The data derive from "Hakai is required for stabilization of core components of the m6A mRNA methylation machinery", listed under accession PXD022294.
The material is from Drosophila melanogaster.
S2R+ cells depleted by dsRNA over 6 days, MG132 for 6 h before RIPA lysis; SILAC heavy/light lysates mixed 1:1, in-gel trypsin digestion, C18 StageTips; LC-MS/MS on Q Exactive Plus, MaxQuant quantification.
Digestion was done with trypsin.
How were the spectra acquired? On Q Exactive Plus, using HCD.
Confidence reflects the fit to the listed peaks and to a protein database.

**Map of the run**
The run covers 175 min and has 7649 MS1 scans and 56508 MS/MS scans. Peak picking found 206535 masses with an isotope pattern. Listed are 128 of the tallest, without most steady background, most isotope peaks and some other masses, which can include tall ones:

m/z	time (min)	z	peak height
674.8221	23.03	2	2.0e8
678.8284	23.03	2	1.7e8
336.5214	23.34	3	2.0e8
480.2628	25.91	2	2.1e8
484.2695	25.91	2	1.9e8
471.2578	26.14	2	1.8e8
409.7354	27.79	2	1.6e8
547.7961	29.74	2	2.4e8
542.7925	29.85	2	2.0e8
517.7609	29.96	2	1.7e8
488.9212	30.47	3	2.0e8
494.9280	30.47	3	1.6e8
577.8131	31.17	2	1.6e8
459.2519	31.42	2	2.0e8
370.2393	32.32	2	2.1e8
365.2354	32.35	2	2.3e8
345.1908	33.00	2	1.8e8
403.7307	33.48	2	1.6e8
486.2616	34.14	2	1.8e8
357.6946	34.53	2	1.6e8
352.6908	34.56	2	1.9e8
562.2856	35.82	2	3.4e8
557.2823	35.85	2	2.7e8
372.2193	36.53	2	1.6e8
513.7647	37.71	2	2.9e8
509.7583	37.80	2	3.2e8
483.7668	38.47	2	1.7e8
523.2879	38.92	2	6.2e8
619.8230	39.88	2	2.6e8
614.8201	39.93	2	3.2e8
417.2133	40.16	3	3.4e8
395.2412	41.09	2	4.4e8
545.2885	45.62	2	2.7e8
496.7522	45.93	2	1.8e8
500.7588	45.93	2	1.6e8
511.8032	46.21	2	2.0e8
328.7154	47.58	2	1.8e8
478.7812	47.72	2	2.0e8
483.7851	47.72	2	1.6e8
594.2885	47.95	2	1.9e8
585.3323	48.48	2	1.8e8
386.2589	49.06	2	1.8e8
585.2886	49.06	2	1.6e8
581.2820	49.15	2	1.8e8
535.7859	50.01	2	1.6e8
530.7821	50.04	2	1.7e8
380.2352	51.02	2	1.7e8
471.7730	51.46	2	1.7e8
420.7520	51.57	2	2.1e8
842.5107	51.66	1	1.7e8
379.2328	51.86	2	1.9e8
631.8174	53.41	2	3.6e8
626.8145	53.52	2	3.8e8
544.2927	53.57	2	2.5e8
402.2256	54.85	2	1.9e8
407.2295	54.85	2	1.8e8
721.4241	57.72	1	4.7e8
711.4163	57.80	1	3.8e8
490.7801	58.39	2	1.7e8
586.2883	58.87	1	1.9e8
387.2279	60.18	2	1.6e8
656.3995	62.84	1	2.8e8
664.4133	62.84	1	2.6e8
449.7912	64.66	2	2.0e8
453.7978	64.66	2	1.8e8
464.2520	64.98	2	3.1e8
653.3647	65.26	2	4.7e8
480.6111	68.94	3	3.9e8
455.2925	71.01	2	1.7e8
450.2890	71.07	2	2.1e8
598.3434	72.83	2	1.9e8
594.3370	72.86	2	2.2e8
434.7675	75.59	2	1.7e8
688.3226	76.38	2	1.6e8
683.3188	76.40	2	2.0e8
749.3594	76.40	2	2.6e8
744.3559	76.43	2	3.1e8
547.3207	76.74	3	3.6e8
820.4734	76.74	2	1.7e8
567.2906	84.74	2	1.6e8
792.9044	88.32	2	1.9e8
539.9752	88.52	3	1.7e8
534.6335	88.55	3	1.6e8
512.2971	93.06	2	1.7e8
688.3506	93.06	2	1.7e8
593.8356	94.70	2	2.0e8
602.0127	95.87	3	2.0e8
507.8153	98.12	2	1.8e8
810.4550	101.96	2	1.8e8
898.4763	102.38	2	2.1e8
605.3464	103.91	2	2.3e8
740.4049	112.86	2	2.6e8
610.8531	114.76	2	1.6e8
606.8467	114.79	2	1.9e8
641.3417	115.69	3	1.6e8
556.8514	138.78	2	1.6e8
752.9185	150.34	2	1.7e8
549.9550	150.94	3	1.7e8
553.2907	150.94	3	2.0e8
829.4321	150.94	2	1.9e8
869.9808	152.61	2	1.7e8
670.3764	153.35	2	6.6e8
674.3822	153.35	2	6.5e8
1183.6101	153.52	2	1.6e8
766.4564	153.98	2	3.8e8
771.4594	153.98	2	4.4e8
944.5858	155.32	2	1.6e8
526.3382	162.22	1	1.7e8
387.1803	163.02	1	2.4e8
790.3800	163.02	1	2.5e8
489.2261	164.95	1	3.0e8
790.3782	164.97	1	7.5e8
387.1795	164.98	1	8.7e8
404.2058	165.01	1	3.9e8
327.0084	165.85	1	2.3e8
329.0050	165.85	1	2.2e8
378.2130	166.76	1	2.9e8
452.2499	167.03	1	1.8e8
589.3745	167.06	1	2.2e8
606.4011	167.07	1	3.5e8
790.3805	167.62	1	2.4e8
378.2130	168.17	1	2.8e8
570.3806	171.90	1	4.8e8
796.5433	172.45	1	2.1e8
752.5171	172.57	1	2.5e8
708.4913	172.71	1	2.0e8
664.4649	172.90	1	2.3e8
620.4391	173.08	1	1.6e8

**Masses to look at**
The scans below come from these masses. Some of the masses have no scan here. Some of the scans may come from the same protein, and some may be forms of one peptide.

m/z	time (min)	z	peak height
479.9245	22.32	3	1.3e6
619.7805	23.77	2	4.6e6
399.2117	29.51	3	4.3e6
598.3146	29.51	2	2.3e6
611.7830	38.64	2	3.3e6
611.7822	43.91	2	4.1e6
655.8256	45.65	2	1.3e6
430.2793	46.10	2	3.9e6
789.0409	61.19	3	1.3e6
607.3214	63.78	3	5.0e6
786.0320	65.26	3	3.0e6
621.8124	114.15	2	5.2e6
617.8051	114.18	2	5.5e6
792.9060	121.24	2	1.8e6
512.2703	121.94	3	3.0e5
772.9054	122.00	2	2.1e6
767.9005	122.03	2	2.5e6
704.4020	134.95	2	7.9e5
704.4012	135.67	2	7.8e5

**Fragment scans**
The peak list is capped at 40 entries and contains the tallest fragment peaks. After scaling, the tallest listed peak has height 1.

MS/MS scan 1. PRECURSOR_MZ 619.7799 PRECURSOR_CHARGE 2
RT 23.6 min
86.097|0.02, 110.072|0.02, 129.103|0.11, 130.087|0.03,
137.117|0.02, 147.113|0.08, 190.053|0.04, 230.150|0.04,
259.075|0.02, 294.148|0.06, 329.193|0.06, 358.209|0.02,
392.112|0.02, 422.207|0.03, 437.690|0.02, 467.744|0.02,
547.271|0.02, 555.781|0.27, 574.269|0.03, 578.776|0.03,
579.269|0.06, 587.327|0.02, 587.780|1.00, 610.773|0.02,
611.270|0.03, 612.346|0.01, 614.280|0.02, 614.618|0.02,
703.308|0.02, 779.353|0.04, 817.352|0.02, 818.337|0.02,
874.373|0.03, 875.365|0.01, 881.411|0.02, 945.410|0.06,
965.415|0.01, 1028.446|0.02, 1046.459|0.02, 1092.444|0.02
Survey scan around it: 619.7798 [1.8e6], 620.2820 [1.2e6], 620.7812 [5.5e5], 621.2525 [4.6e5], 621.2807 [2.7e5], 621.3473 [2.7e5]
Proposed sequence: [Acetyl]-M[Oxidation]DRELNGAM[Oxidation]K
Confidence: 0.99
From: Phosphotransferase (Hex-A, Q9W330)
Ion assignments: 86.10 = Imm-L/I; 129.10 = y1-H2O+; 130.09 = y1-NH3+; 147.11 = y1+; 190.05 = b1+; 230.15 = y2-CH4SO+; 294.15 = y2+; 358.21 = y4-CH4SO+; 422.21 = y4+; 437.69 = b7++; 467.74 = y8++; 587.78 = parent-CH4SO++; 610.77 = parent-H2O++; 611.27 = parent-NH3++; 703.31 = b5+; 817.35 = b6+; 874.37 = b7+; 881.41 = b8-CH4SO+; 945.41 = b8+; 1028.45 = b9-CH4SO+; 1092.44 = b9+

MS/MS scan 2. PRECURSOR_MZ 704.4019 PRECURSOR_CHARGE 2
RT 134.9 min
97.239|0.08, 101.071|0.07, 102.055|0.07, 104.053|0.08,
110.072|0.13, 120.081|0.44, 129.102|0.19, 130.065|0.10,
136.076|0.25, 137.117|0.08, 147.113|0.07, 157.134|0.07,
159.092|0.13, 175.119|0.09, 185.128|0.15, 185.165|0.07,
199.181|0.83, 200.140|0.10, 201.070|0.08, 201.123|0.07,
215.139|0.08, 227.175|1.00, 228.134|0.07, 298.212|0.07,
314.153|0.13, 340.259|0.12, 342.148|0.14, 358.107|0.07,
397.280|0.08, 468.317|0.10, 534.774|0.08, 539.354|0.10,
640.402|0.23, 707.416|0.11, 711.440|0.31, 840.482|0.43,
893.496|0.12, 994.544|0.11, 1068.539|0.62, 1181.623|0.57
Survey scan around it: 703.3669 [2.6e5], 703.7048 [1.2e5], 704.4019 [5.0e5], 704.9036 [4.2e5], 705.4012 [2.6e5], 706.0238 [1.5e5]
Proposed sequence: ILLC[Nethylmaleimide]EATAAVLR[Label:13C(6)15N(4)]
Confidence: 0.99
From: Probable arginine--tRNA ligase, cytoplasmic (ArgRS, Q9VXN4)
Ion assignments: 102.06 = Imm-E; 185.13 = y1+; 199.18 = a2+; 227.18 = b2+; 298.21 = y2+; 314.15 = int(LC[Nethylmaleimide]-CO); 340.26 = b3+; 342.15 = int(LC[Nethylmaleimide]); 358.11 = int(C[Nethylmaleimide]E); 397.28 = y3+; 468.32 = y4+; 534.77 = y9++; 539.35 = y5+; 640.40 = y6+; 711.44 = y7+; 840.48 = y8+; 1068.54 = y9+; 1181.62 = y10+

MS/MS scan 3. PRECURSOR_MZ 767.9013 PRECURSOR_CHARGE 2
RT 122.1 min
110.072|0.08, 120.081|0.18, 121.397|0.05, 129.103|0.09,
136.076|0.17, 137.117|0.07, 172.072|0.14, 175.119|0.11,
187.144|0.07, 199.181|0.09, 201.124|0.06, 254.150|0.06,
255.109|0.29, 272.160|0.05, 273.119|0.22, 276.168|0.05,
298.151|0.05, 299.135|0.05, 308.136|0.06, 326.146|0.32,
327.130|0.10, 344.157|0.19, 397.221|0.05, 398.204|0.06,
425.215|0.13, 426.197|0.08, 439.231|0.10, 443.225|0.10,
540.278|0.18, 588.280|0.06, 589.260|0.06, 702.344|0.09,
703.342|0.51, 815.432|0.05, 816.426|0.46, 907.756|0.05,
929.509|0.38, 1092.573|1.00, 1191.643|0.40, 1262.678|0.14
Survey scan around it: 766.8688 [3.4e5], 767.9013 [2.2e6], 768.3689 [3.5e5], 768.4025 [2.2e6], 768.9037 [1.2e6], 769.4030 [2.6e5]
Proposed sequence: GNTAVYLLYTYTR
Confidence: 0.99
From: Probable arginine--tRNA ligase, cytoplasmic (ArgRS, Q9VXN4)
Ion assignments: 136.08 = Imm-Y; 172.07 = b2+; 175.12 = y1+; 254.15 = int(TAV-H2O); 255.11 = b3-H2O+; 272.16 = int(TAV); 273.12 = b3+; 276.17 = y2+; 326.15 = b4-H2O+; 327.13 = b4-NH3+; 344.16 = b4+; 425.22 = b5-H2O+; 426.20 = b5-NH3+; 439.23 = y3+; 443.23 = b5+; 540.28 = y4+; 588.28 = b6-H2O+; 589.26 = b6-NH3+; 702.34 = b7-NH3+; 703.34 = y5+; 815.43 = b8-NH3+; 816.43 = y6+; 929.51 = y7+; 1092.57 = y8+; 1191.64 = y9+; 1262.68 = y10+

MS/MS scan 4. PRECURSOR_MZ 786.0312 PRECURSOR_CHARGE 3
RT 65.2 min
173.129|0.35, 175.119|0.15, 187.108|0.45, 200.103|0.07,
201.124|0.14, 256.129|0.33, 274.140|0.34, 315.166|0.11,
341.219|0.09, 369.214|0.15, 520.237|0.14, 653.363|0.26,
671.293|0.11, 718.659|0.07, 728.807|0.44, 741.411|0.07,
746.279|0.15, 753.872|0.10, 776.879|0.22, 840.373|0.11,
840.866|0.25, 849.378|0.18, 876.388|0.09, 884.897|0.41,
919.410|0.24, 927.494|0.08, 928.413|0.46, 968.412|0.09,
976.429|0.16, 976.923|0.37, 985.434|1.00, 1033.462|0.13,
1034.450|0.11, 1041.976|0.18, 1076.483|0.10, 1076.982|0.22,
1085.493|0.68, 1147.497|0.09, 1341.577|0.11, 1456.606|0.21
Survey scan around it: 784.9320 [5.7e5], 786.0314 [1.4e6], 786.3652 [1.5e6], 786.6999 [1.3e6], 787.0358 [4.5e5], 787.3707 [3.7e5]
Proposed sequence: SVSINSAQLN[Deamidated]GHNNGGGLDETDR
Confidence: 0.99
From: Phosphotransferase (Hex-A, Q9W330)
Ion assignments: 173.13 = int(SI-CO); 175.12 = y1+; 187.11 = b2+; 200.10 = int(AQ); 201.12 = int(SI); 256.13 = b3-H2O+; 274.14 = b3+; 315.17 = int(SIN); 369.21 = b4-H2O+; 520.24 = y4+; 671.29 = y13++; 728.81 = y14++; 840.37 = y16-H2O++; 840.87 = y16-NH3++; 849.38 = y16++; 876.39 = y17-NH3++; 884.90 = y17++; 919.41 = y9+; 928.41 = y18++; 976.43 = y19-H2O++; 976.92 = y19-NH3++; 985.43 = y19++; 1033.46 = y10+; 1041.98 = y20++; 1076.48 = y21-H2O++; 1076.98 = y21-NH3++; 1085.49 = y21++; 1147.50 = y11+; 1341.58 = y13+; 1456.61 = y14+

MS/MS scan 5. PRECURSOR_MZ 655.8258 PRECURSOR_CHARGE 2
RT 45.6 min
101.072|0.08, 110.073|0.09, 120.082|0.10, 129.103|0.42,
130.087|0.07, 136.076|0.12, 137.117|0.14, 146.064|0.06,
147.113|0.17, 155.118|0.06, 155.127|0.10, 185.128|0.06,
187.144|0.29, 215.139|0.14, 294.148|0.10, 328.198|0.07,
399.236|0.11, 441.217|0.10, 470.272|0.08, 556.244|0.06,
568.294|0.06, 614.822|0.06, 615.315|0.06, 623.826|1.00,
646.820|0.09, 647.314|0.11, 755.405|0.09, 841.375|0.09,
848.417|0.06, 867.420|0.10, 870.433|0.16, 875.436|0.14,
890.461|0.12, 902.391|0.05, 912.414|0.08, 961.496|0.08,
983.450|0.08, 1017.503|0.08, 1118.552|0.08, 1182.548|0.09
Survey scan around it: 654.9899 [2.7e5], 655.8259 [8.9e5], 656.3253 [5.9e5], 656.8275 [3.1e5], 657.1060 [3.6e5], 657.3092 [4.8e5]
Proposed sequence: no reliable match

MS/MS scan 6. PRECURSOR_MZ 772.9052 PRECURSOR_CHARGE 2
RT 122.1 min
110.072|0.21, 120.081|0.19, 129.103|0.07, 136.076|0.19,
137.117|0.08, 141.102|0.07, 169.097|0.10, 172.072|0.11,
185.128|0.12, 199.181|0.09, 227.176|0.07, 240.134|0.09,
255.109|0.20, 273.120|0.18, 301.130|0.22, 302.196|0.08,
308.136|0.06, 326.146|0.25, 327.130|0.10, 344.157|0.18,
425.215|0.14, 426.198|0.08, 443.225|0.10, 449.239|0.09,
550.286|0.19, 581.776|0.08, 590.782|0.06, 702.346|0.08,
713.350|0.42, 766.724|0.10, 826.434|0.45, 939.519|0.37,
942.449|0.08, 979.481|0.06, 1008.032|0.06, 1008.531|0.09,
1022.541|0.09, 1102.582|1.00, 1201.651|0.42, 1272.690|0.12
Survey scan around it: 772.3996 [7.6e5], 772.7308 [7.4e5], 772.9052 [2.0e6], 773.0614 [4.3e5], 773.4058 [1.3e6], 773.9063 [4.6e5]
Relative to scan 3, the neutral mass is about 10.01 Da heavier. The peaks in common include scan 3's b2+, b3+, b4+ and b5+. Shifted by that mass: that scan's y1+ to 185.13, y3+ to 449.24, y4+ to 550.29, y5+ to 713.35, y6+ to 826.43.
Proposed sequence: GNTAVYLLYTYTR[Label:13C(6)15N(4)]
Confidence: 0.99
From: Probable arginine--tRNA ligase, cytoplasmic (ArgRS, Q9VXN4)
Ion assignments: 136.08 = Imm-Y; 172.07 = b2+; 185.13 = y1+; 199.18 = int(LL-CO); 227.18 = int(LL); 255.11 = b3-H2O+; 273.12 = b3+; 326.15 = b4-H2O+; 327.13 = b4-NH3+; 344.16 = b4+; 425.22 = b5-H2O+; 426.20 = b5-NH3+; 443.23 = b5+; 449.24 = y3+; 550.29 = y4+; 702.35 = b7-NH3+; 713.35 = y5+; 826.43 = y6+; 939.52 = y7+; 1102.58 = y8+; 1201.65 = y9+; 1272.69 = y10+

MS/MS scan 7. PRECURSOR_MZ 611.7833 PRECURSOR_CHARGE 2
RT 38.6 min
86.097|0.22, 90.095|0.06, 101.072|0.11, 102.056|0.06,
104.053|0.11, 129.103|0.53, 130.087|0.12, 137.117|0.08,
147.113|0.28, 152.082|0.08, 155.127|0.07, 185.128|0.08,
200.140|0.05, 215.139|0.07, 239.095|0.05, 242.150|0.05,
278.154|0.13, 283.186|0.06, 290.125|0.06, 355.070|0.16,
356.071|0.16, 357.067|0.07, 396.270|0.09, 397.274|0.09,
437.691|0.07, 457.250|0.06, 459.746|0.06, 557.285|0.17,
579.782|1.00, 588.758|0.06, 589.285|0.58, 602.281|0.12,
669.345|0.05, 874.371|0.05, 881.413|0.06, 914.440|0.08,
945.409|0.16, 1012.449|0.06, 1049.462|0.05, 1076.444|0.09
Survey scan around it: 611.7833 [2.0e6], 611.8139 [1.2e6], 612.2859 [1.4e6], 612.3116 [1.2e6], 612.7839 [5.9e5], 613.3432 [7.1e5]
Relative to scan 1, this peptide measures about 15.99 Da lighter. The peaks in common include that scan's b7+, b7++, b8+ and y1+. Shifted by that mass, divided by the ion's charge: that scan's b9+ to 1076.44, y2+ to 278.15, y8++ to 459.75.
Proposed sequence: [Acetyl]-M[Oxidation]DRELNGAMK
Confidence: 0.90
From: Phosphotransferase (Hex-A, Q9W330)
Ion assignments: 86.10 = Imm-L/I; 102.06 = Imm-E; 104.05 = Imm-M; 129.10 = y1-H2O+; 130.09 = y1-NH3+; 147.11 = y1+; 278.15 = y2+; 437.69 = b7++; 459.75 = y8++; 579.78 = parent-CH4SO++; 874.37 = b7+; 881.41 = b8-CH4SO+; 945.41 = b8+; 1012.45 = b9-CH4SO+; 1076.44 = b9+

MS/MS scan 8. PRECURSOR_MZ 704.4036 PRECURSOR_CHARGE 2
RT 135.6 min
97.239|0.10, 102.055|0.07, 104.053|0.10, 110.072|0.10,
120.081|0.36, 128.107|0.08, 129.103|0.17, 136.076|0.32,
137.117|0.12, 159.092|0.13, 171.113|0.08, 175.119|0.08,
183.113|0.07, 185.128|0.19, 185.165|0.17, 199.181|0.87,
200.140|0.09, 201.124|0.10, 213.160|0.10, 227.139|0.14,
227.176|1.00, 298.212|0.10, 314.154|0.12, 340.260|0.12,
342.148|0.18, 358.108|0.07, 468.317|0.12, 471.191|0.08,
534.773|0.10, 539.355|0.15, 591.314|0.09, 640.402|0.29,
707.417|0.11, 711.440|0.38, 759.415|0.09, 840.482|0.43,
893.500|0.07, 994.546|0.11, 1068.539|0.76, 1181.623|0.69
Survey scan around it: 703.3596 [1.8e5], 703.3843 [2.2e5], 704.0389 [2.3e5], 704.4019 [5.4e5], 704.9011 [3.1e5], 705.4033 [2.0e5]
The same precursor as scan 2. Shared peaks include that scan's y4+, y5+, y6+, y7+, y8+, y9+, y9++ and y10+.
Proposed sequence: ILLC[Nethylmaleimide]EATAAVLR[Label:13C(6)15N(4)]
Confidence: 0.99
From: Probable arginine--tRNA ligase, cytoplasmic (ArgRS, Q9VXN4)
Ion assignments: 102.06 = Imm-E; 171.11 = int(AV); 185.13 = y1+; 185.17 = int(VL-CO); 199.18 = a2+; 213.16 = int(VL); 227.18 = b2+; 298.21 = y2+; 314.15 = int(LC[Nethylmaleimide]-CO); 340.26 = b3+; 342.15 = int(LC[Nethylmaleimide]); 358.11 = int(C[Nethylmaleimide]E); 468.32 = y4+; 471.19 = int(LC[Nethylmaleimide]E); 534.77 = y9++; 539.36 = y5+; 591.31 = y10++; 640.40 = y6+; 711.44 = y7+; 840.48 = y8+; 1068.54 = y9+; 1181.62 = y10+

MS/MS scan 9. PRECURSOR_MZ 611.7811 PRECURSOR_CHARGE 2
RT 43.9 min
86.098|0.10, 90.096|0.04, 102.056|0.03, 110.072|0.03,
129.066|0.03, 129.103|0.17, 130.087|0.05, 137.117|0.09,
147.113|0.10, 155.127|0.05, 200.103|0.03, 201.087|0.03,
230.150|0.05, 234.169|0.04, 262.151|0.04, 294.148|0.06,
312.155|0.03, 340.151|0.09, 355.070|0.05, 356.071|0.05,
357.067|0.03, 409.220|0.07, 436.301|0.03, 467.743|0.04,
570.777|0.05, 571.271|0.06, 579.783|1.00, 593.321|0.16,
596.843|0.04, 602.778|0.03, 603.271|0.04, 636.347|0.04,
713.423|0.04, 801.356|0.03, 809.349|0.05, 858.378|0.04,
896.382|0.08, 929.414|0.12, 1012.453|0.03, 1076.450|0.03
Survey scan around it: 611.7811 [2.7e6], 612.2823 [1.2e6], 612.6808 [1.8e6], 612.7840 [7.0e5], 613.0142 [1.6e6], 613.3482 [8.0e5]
Relative to scan 1, the neutral mass is about 16.00 Da lighter. The peaks in common include scan 1's y1+, y2+ and y8++. Moved by the same mass: scan 1's b6+ to 801.36, b7+ to 858.38, b8+ to 929.41, b9+ to 1076.45.
Proposed sequence: [Acetyl]-MDRELNGAM[Oxidation]K
Confidence: 0.99
From: Phosphotransferase (Hex-A, Q9W330)
Ion assignments: 86.10 = Imm-L/I; 102.06 = Imm-E; 129.10 = y1-H2O+; 130.09 = y1-NH3+; 147.11 = y1+; 230.15 = y2-CH4SO+; 294.15 = y2+; 467.74 = y8++; 579.78 = parent-CH4SO++; 602.78 = parent-H2O++; 603.27 = parent-NH3++; 801.36 = b6+; 858.38 = b7+; 929.41 = b8+; 1012.45 = b9-CH4SO+; 1076.45 = b9+

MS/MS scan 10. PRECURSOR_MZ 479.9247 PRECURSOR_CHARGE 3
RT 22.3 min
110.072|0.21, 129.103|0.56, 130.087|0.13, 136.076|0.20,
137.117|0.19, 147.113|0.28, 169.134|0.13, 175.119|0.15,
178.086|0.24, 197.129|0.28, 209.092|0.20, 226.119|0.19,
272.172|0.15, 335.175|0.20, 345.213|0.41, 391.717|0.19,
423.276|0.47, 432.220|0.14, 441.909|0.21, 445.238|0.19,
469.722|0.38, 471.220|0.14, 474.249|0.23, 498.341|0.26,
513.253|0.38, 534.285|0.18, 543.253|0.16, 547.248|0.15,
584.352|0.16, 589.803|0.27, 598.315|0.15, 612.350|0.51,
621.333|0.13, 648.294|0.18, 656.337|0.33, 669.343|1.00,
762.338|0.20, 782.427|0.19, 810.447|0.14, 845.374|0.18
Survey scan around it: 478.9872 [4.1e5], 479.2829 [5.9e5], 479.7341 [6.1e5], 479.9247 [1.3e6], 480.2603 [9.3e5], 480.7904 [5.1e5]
Proposed sequence: NKQGDIIGVNHSR
Confidence: 0.99
From: Probable arginine--tRNA ligase, cytoplasmic (ArgRS, Q9VXN4)
Ion assignments: 110.07 = Imm-H; 175.12 = y1+; 226.12 = b2-NH3+; 335.18 = y6++; 391.72 = y7++; 441.91 = y12+++; 474.25 = parent-NH3+++; 513.25 = y4+; 534.29 = y10++; 543.25 = b5+; 589.80 = y11-NH3++; 598.32 = y11++; 656.34 = b6+; 669.34 = y6+; 782.43 = y7+

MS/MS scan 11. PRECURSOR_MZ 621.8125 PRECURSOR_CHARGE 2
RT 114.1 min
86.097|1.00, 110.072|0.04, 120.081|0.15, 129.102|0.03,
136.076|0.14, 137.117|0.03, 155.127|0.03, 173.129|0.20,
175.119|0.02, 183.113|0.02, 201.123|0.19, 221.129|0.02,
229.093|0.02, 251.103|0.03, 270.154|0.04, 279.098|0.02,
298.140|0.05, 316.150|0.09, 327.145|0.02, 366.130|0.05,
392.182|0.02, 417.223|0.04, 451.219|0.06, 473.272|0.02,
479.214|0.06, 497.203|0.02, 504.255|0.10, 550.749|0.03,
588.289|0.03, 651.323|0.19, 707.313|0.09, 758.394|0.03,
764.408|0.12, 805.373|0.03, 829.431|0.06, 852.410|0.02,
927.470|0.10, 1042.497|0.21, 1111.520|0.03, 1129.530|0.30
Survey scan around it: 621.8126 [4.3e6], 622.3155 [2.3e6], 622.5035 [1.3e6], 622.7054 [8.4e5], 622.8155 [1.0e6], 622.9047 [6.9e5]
Proposed sequence: ISDYIFSFDK[Label:13C(6)15N(2)]
Confidence: 0.99
From: Probable arginine--tRNA ligase, cytoplasmic (ArgRS, Q9VXN4)
Ion assignments: 86.10 = Imm-L/I; 120.08 = Imm-F; 136.08 = Imm-Y; 137.12 = y1-H2O+; 155.13 = y1+; 173.13 = a2+; 183.11 = b2-H2O+; 201.12 = b2+; 251.10 = int(DY-CO); 270.15 = y2+; 279.10 = int(DY); 298.14 = b3-H2O+; 316.15 = b3+; 366.13 = int(SDY); 392.18 = int(DYI); 417.22 = y3+; 451.22 = a4+; 479.21 = b4+; 497.20 = int(FSFD); 504.26 = y4+; 651.32 = y5+; 764.41 = y6+; 927.47 = y7+; 1042.50 = y8+; 1111.52 = y9-H2O+; 1129.53 = y9+

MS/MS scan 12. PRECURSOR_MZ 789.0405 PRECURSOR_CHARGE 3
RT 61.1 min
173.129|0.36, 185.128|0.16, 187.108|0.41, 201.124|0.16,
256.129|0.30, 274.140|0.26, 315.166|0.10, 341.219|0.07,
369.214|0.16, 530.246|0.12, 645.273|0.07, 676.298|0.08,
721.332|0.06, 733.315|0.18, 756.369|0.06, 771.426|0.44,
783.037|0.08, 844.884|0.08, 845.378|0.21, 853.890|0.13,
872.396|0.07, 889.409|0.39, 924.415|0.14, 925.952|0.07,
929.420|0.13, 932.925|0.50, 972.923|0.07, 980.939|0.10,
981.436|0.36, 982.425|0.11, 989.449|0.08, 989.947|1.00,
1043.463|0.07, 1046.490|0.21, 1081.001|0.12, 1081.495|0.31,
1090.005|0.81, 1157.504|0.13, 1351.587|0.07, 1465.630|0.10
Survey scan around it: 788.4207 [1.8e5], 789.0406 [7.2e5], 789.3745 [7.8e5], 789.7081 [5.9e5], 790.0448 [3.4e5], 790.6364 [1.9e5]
Against scan 4, this peptide measures about 9.03 Da heavier. The peaks in common include that scan's b2+ and b3+. Shifted by that mass, divided by the ion's charge: scan 4's y14+ to 1465.63, y14++ to 733.32, y16++ to 853.89, y17++ to 889.41, y18++ to 932.93.
Proposed sequence: SVSINSAQLNGHNNGGGLDETDR[Label:13C(6)15N(4)]
Confidence: 0.99
From: Phosphotransferase (Hex-A, Q9W330)
Ion assignments: 173.13 = int(SI-CO); 185.13 = y1+; 187.11 = b2+; 201.12 = int(SI); 256.13 = b3-H2O+; 274.14 = b3+; 315.17 = int(SIN); 369.21 = b4-H2O+; 530.25 = y4+; 645.27 = y5+; 676.30 = y13++; 733.32 = y14++; 783.04 = parent-H2O+++; 844.88 = y16-H2O++; 845.38 = y16-NH3++; 853.89 = y16++; 872.40 = y8+; 889.41 = y17++; 924.42 = y18-NH3++; 929.42 = y9+; 932.93 = y18++; 980.94 = y19-H2O++; 981.44 = y19-NH3++; 989.95 = y19++; 1043.46 = y10+; 1046.49 = y20++; 1081.00 = y21-H2O++; 1081.50 = y21-NH3++; 1090.01 = y21++; 1157.50 = y11+; 1351.59 = y13+; 1465.63 = y14+

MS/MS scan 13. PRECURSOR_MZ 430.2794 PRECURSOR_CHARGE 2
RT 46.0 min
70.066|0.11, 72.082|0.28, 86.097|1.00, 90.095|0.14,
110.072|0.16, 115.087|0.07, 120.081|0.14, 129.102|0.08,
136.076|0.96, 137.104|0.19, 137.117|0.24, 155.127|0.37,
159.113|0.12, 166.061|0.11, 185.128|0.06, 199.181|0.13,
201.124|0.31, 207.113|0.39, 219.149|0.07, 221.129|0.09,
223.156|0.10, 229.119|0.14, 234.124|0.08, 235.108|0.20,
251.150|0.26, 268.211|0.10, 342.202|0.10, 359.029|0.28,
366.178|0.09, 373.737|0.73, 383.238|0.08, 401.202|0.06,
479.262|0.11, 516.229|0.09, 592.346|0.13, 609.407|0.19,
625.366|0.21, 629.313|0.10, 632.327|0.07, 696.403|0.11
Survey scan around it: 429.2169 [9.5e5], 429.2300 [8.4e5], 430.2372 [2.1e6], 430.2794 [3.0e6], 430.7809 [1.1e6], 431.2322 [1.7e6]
Proposed sequence: LHDILIK[Label:13C(6)15N(2)]
Confidence: 0.99
From: Probable arginine--tRNA ligase, cytoplasmic (ArgRS, Q9VXN4)
Ion assignments: 86.10 = Imm-L/I; 110.07 = Imm-H; 137.12 = y1-H2O+; 155.13 = y1+; 223.16 = a2+; 251.15 = b2+; 268.21 = y2+; 342.20 = int(DIL); 366.18 = b3+; 373.74 = y6++; 479.26 = b4+; 592.35 = b5+; 609.41 = y5+

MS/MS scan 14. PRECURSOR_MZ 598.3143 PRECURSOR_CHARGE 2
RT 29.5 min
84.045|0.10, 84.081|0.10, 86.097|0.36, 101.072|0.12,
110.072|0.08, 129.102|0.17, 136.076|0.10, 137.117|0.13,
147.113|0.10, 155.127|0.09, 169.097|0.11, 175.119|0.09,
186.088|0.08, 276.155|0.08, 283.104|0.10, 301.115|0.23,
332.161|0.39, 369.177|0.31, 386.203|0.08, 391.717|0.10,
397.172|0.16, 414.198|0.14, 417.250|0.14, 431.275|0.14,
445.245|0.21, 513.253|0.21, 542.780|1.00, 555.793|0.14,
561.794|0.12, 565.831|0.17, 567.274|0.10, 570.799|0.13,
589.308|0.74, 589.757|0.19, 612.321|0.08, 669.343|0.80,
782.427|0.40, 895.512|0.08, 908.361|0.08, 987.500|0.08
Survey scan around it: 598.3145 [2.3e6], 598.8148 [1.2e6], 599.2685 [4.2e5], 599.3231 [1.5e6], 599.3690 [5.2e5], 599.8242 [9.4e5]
Against scan 10, this peptide measures about 242.14 Da lighter. Shared peaks include that scan's y1+, y4+, y6+, y7+ and y7++. Shifted by that mass: scan 10's b5+ to 301.12 (b3+ here), b6+ to 414.20 (b4+ here).
Proposed sequence: QGDIIGVNHSR
Confidence: 0.99
From: Probable arginine--tRNA ligase, cytoplasmic (ArgRS, Q9VXN4)
Ion assignments: 84.05 = Imm-Q-NH3; 86.10 = Imm-L/I; 101.07 = a1+; 110.07 = Imm-H; 175.12 = y1+; 186.09 = b2+; 283.10 = b3-H2O+; 301.12 = b3+; 386.20 = a4+; 391.72 = y7++; 397.17 = b4-NH3+; 414.20 = b4+; 513.25 = y4+; 567.27 = b6-NH3+; 589.31 = parent-H2O++; 612.32 = y5+; 669.34 = y6+; 782.43 = y7+; 895.51 = y8+

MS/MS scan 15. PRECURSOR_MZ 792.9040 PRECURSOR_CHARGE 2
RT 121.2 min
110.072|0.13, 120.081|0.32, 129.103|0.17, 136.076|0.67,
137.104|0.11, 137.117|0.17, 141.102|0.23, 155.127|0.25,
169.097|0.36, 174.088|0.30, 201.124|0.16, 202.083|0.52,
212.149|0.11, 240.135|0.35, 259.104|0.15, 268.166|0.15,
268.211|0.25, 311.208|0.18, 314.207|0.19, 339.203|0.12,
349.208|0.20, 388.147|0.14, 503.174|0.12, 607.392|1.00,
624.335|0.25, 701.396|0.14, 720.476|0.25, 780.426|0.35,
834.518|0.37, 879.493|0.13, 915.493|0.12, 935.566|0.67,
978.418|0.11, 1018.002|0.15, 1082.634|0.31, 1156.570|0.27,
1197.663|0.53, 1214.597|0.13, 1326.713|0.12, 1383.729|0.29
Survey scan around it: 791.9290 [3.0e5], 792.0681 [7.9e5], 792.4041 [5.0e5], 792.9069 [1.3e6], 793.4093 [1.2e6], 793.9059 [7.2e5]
Proposed sequence: NSGEDFTNLPEILK[Label:13C(6)15N(2)]
Confidence: 0.99
From: Probable arginine--tRNA ligase, cytoplasmic (ArgRS, Q9VXN4)
Ion assignments: 120.08 = Imm-F; 137.12 = y1-H2O+; 155.13 = y1+; 174.09 = a2+; 202.08 = b2+; 259.10 = b3+; 268.21 = y2+; 388.15 = b4+; 503.17 = b5+; 607.39 = y5+; 720.48 = y6+; 834.52 = y7+; 935.57 = y8+; 978.42 = b9+; 1082.63 = y9+; 1197.66 = y10+; 1326.71 = y11+; 1383.73 = y12+

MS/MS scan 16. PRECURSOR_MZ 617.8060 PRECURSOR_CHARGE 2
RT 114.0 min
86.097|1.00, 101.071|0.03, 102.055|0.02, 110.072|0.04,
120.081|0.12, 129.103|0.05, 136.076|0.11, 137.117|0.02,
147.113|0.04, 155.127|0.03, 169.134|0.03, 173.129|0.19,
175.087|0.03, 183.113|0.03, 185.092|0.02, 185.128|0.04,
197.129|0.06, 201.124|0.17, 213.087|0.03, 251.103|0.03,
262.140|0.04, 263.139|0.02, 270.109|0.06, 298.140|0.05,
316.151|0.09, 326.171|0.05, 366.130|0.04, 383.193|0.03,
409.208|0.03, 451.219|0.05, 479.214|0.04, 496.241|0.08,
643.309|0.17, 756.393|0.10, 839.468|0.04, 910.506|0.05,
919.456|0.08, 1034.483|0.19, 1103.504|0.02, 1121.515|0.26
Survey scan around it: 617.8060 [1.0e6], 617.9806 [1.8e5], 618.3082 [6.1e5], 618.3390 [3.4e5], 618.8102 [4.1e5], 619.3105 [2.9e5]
Against scan 11, the neutral mass is about 8.01 Da lighter. The peaks in common include that scan's b2+, b3+ and b4+. Moved by the same mass: scan 11's y1+ to 147.11, y2+ to 262.14, y3+ to 409.21, y4+ to 496.24, y5+ to 643.31.
Proposed sequence: ISDYIFSFDK
Confidence: 0.99
From: Probable arginine--tRNA ligase, cytoplasmic (ArgRS, Q9VXN4)
Ion assignments: 86.10 = Imm-L/I; 120.08 = Imm-F; 129.10 = y1-H2O+; 136.08 = Imm-Y; 147.11 = y1+; 173.13 = a2+; 183.11 = b2-H2O+; 201.12 = b2+; 262.14 = y2+; 298.14 = b3-H2O+; 316.15 = b3+; 366.13 = int(SDY); 409.21 = y3+; 451.22 = a4+; 479.21 = b4+; 496.24 = y4+; 643.31 = y5+; 756.39 = y6+; 919.46 = y7+; 1034.48 = y8+; 1103.50 = y9-H2O+; 1121.52 = y9+

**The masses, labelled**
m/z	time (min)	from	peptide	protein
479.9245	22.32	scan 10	NKQGDIIGVNHSR	ArgRS
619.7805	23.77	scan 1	[Acetyl]-M[Oxidation]DRELNGAM[Oxidation]K	Hex-A
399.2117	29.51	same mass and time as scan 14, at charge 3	QGDIIGVNHSR	ArgRS
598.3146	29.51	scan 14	QGDIIGVNHSR	ArgRS
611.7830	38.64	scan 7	[Acetyl]-M[Oxidation]DRELNGAMK	Hex-A
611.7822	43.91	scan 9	[Acetyl]-MDRELNGAM[Oxidation]K	Hex-A
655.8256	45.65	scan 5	unknown	-
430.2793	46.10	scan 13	LHDILIK[Label:13C(6)15N(2)]	ArgRS
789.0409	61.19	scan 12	SVSINSAQLNGHNNGGGLDETDR[Label:13C(6)15N(4)]	Hex-A
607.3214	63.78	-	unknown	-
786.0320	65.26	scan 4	SVSINSAQLN[Deamidated]GHNNGGGLDETDR	Hex-A
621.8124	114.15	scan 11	ISDYIFSFDK[Label:13C(6)15N(2)]	ArgRS
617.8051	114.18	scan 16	ISDYIFSFDK	ArgRS
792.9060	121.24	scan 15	NSGEDFTNLPEILK[Label:13C(6)15N(2)]	ArgRS
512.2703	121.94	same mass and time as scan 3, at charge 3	GNTAVYLLYTYTR	ArgRS
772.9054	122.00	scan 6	GNTAVYLLYTYTR[Label:13C(6)15N(4)]	ArgRS
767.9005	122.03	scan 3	GNTAVYLLYTYTR	ArgRS
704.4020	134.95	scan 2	ILLC[Nethylmaleimide]EATAAVLR[Label:13C(6)15N(4)]	ArgRS
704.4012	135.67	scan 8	ILLC[Nethylmaleimide]EATAAVLR[Label:13C(6)15N(4)]	ArgRS

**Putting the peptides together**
- Scans 1, 4, 7, 9 and 12: 2 peptides of Phosphotransferase (Hex-A, Q9W330). These scans cover residues 1-33 of its 541 residues.
- Scans 2, 3, 6, 8, 10, 11, 13, 14, 15 and 16: 7 peptides of Probable arginine--tRNA ligase, cytoplasmic (ArgRS, Q9VXN4). These scans cover residues 519-528, 534-546, 553-566, 587-593 and 627-651 of its 665 residues.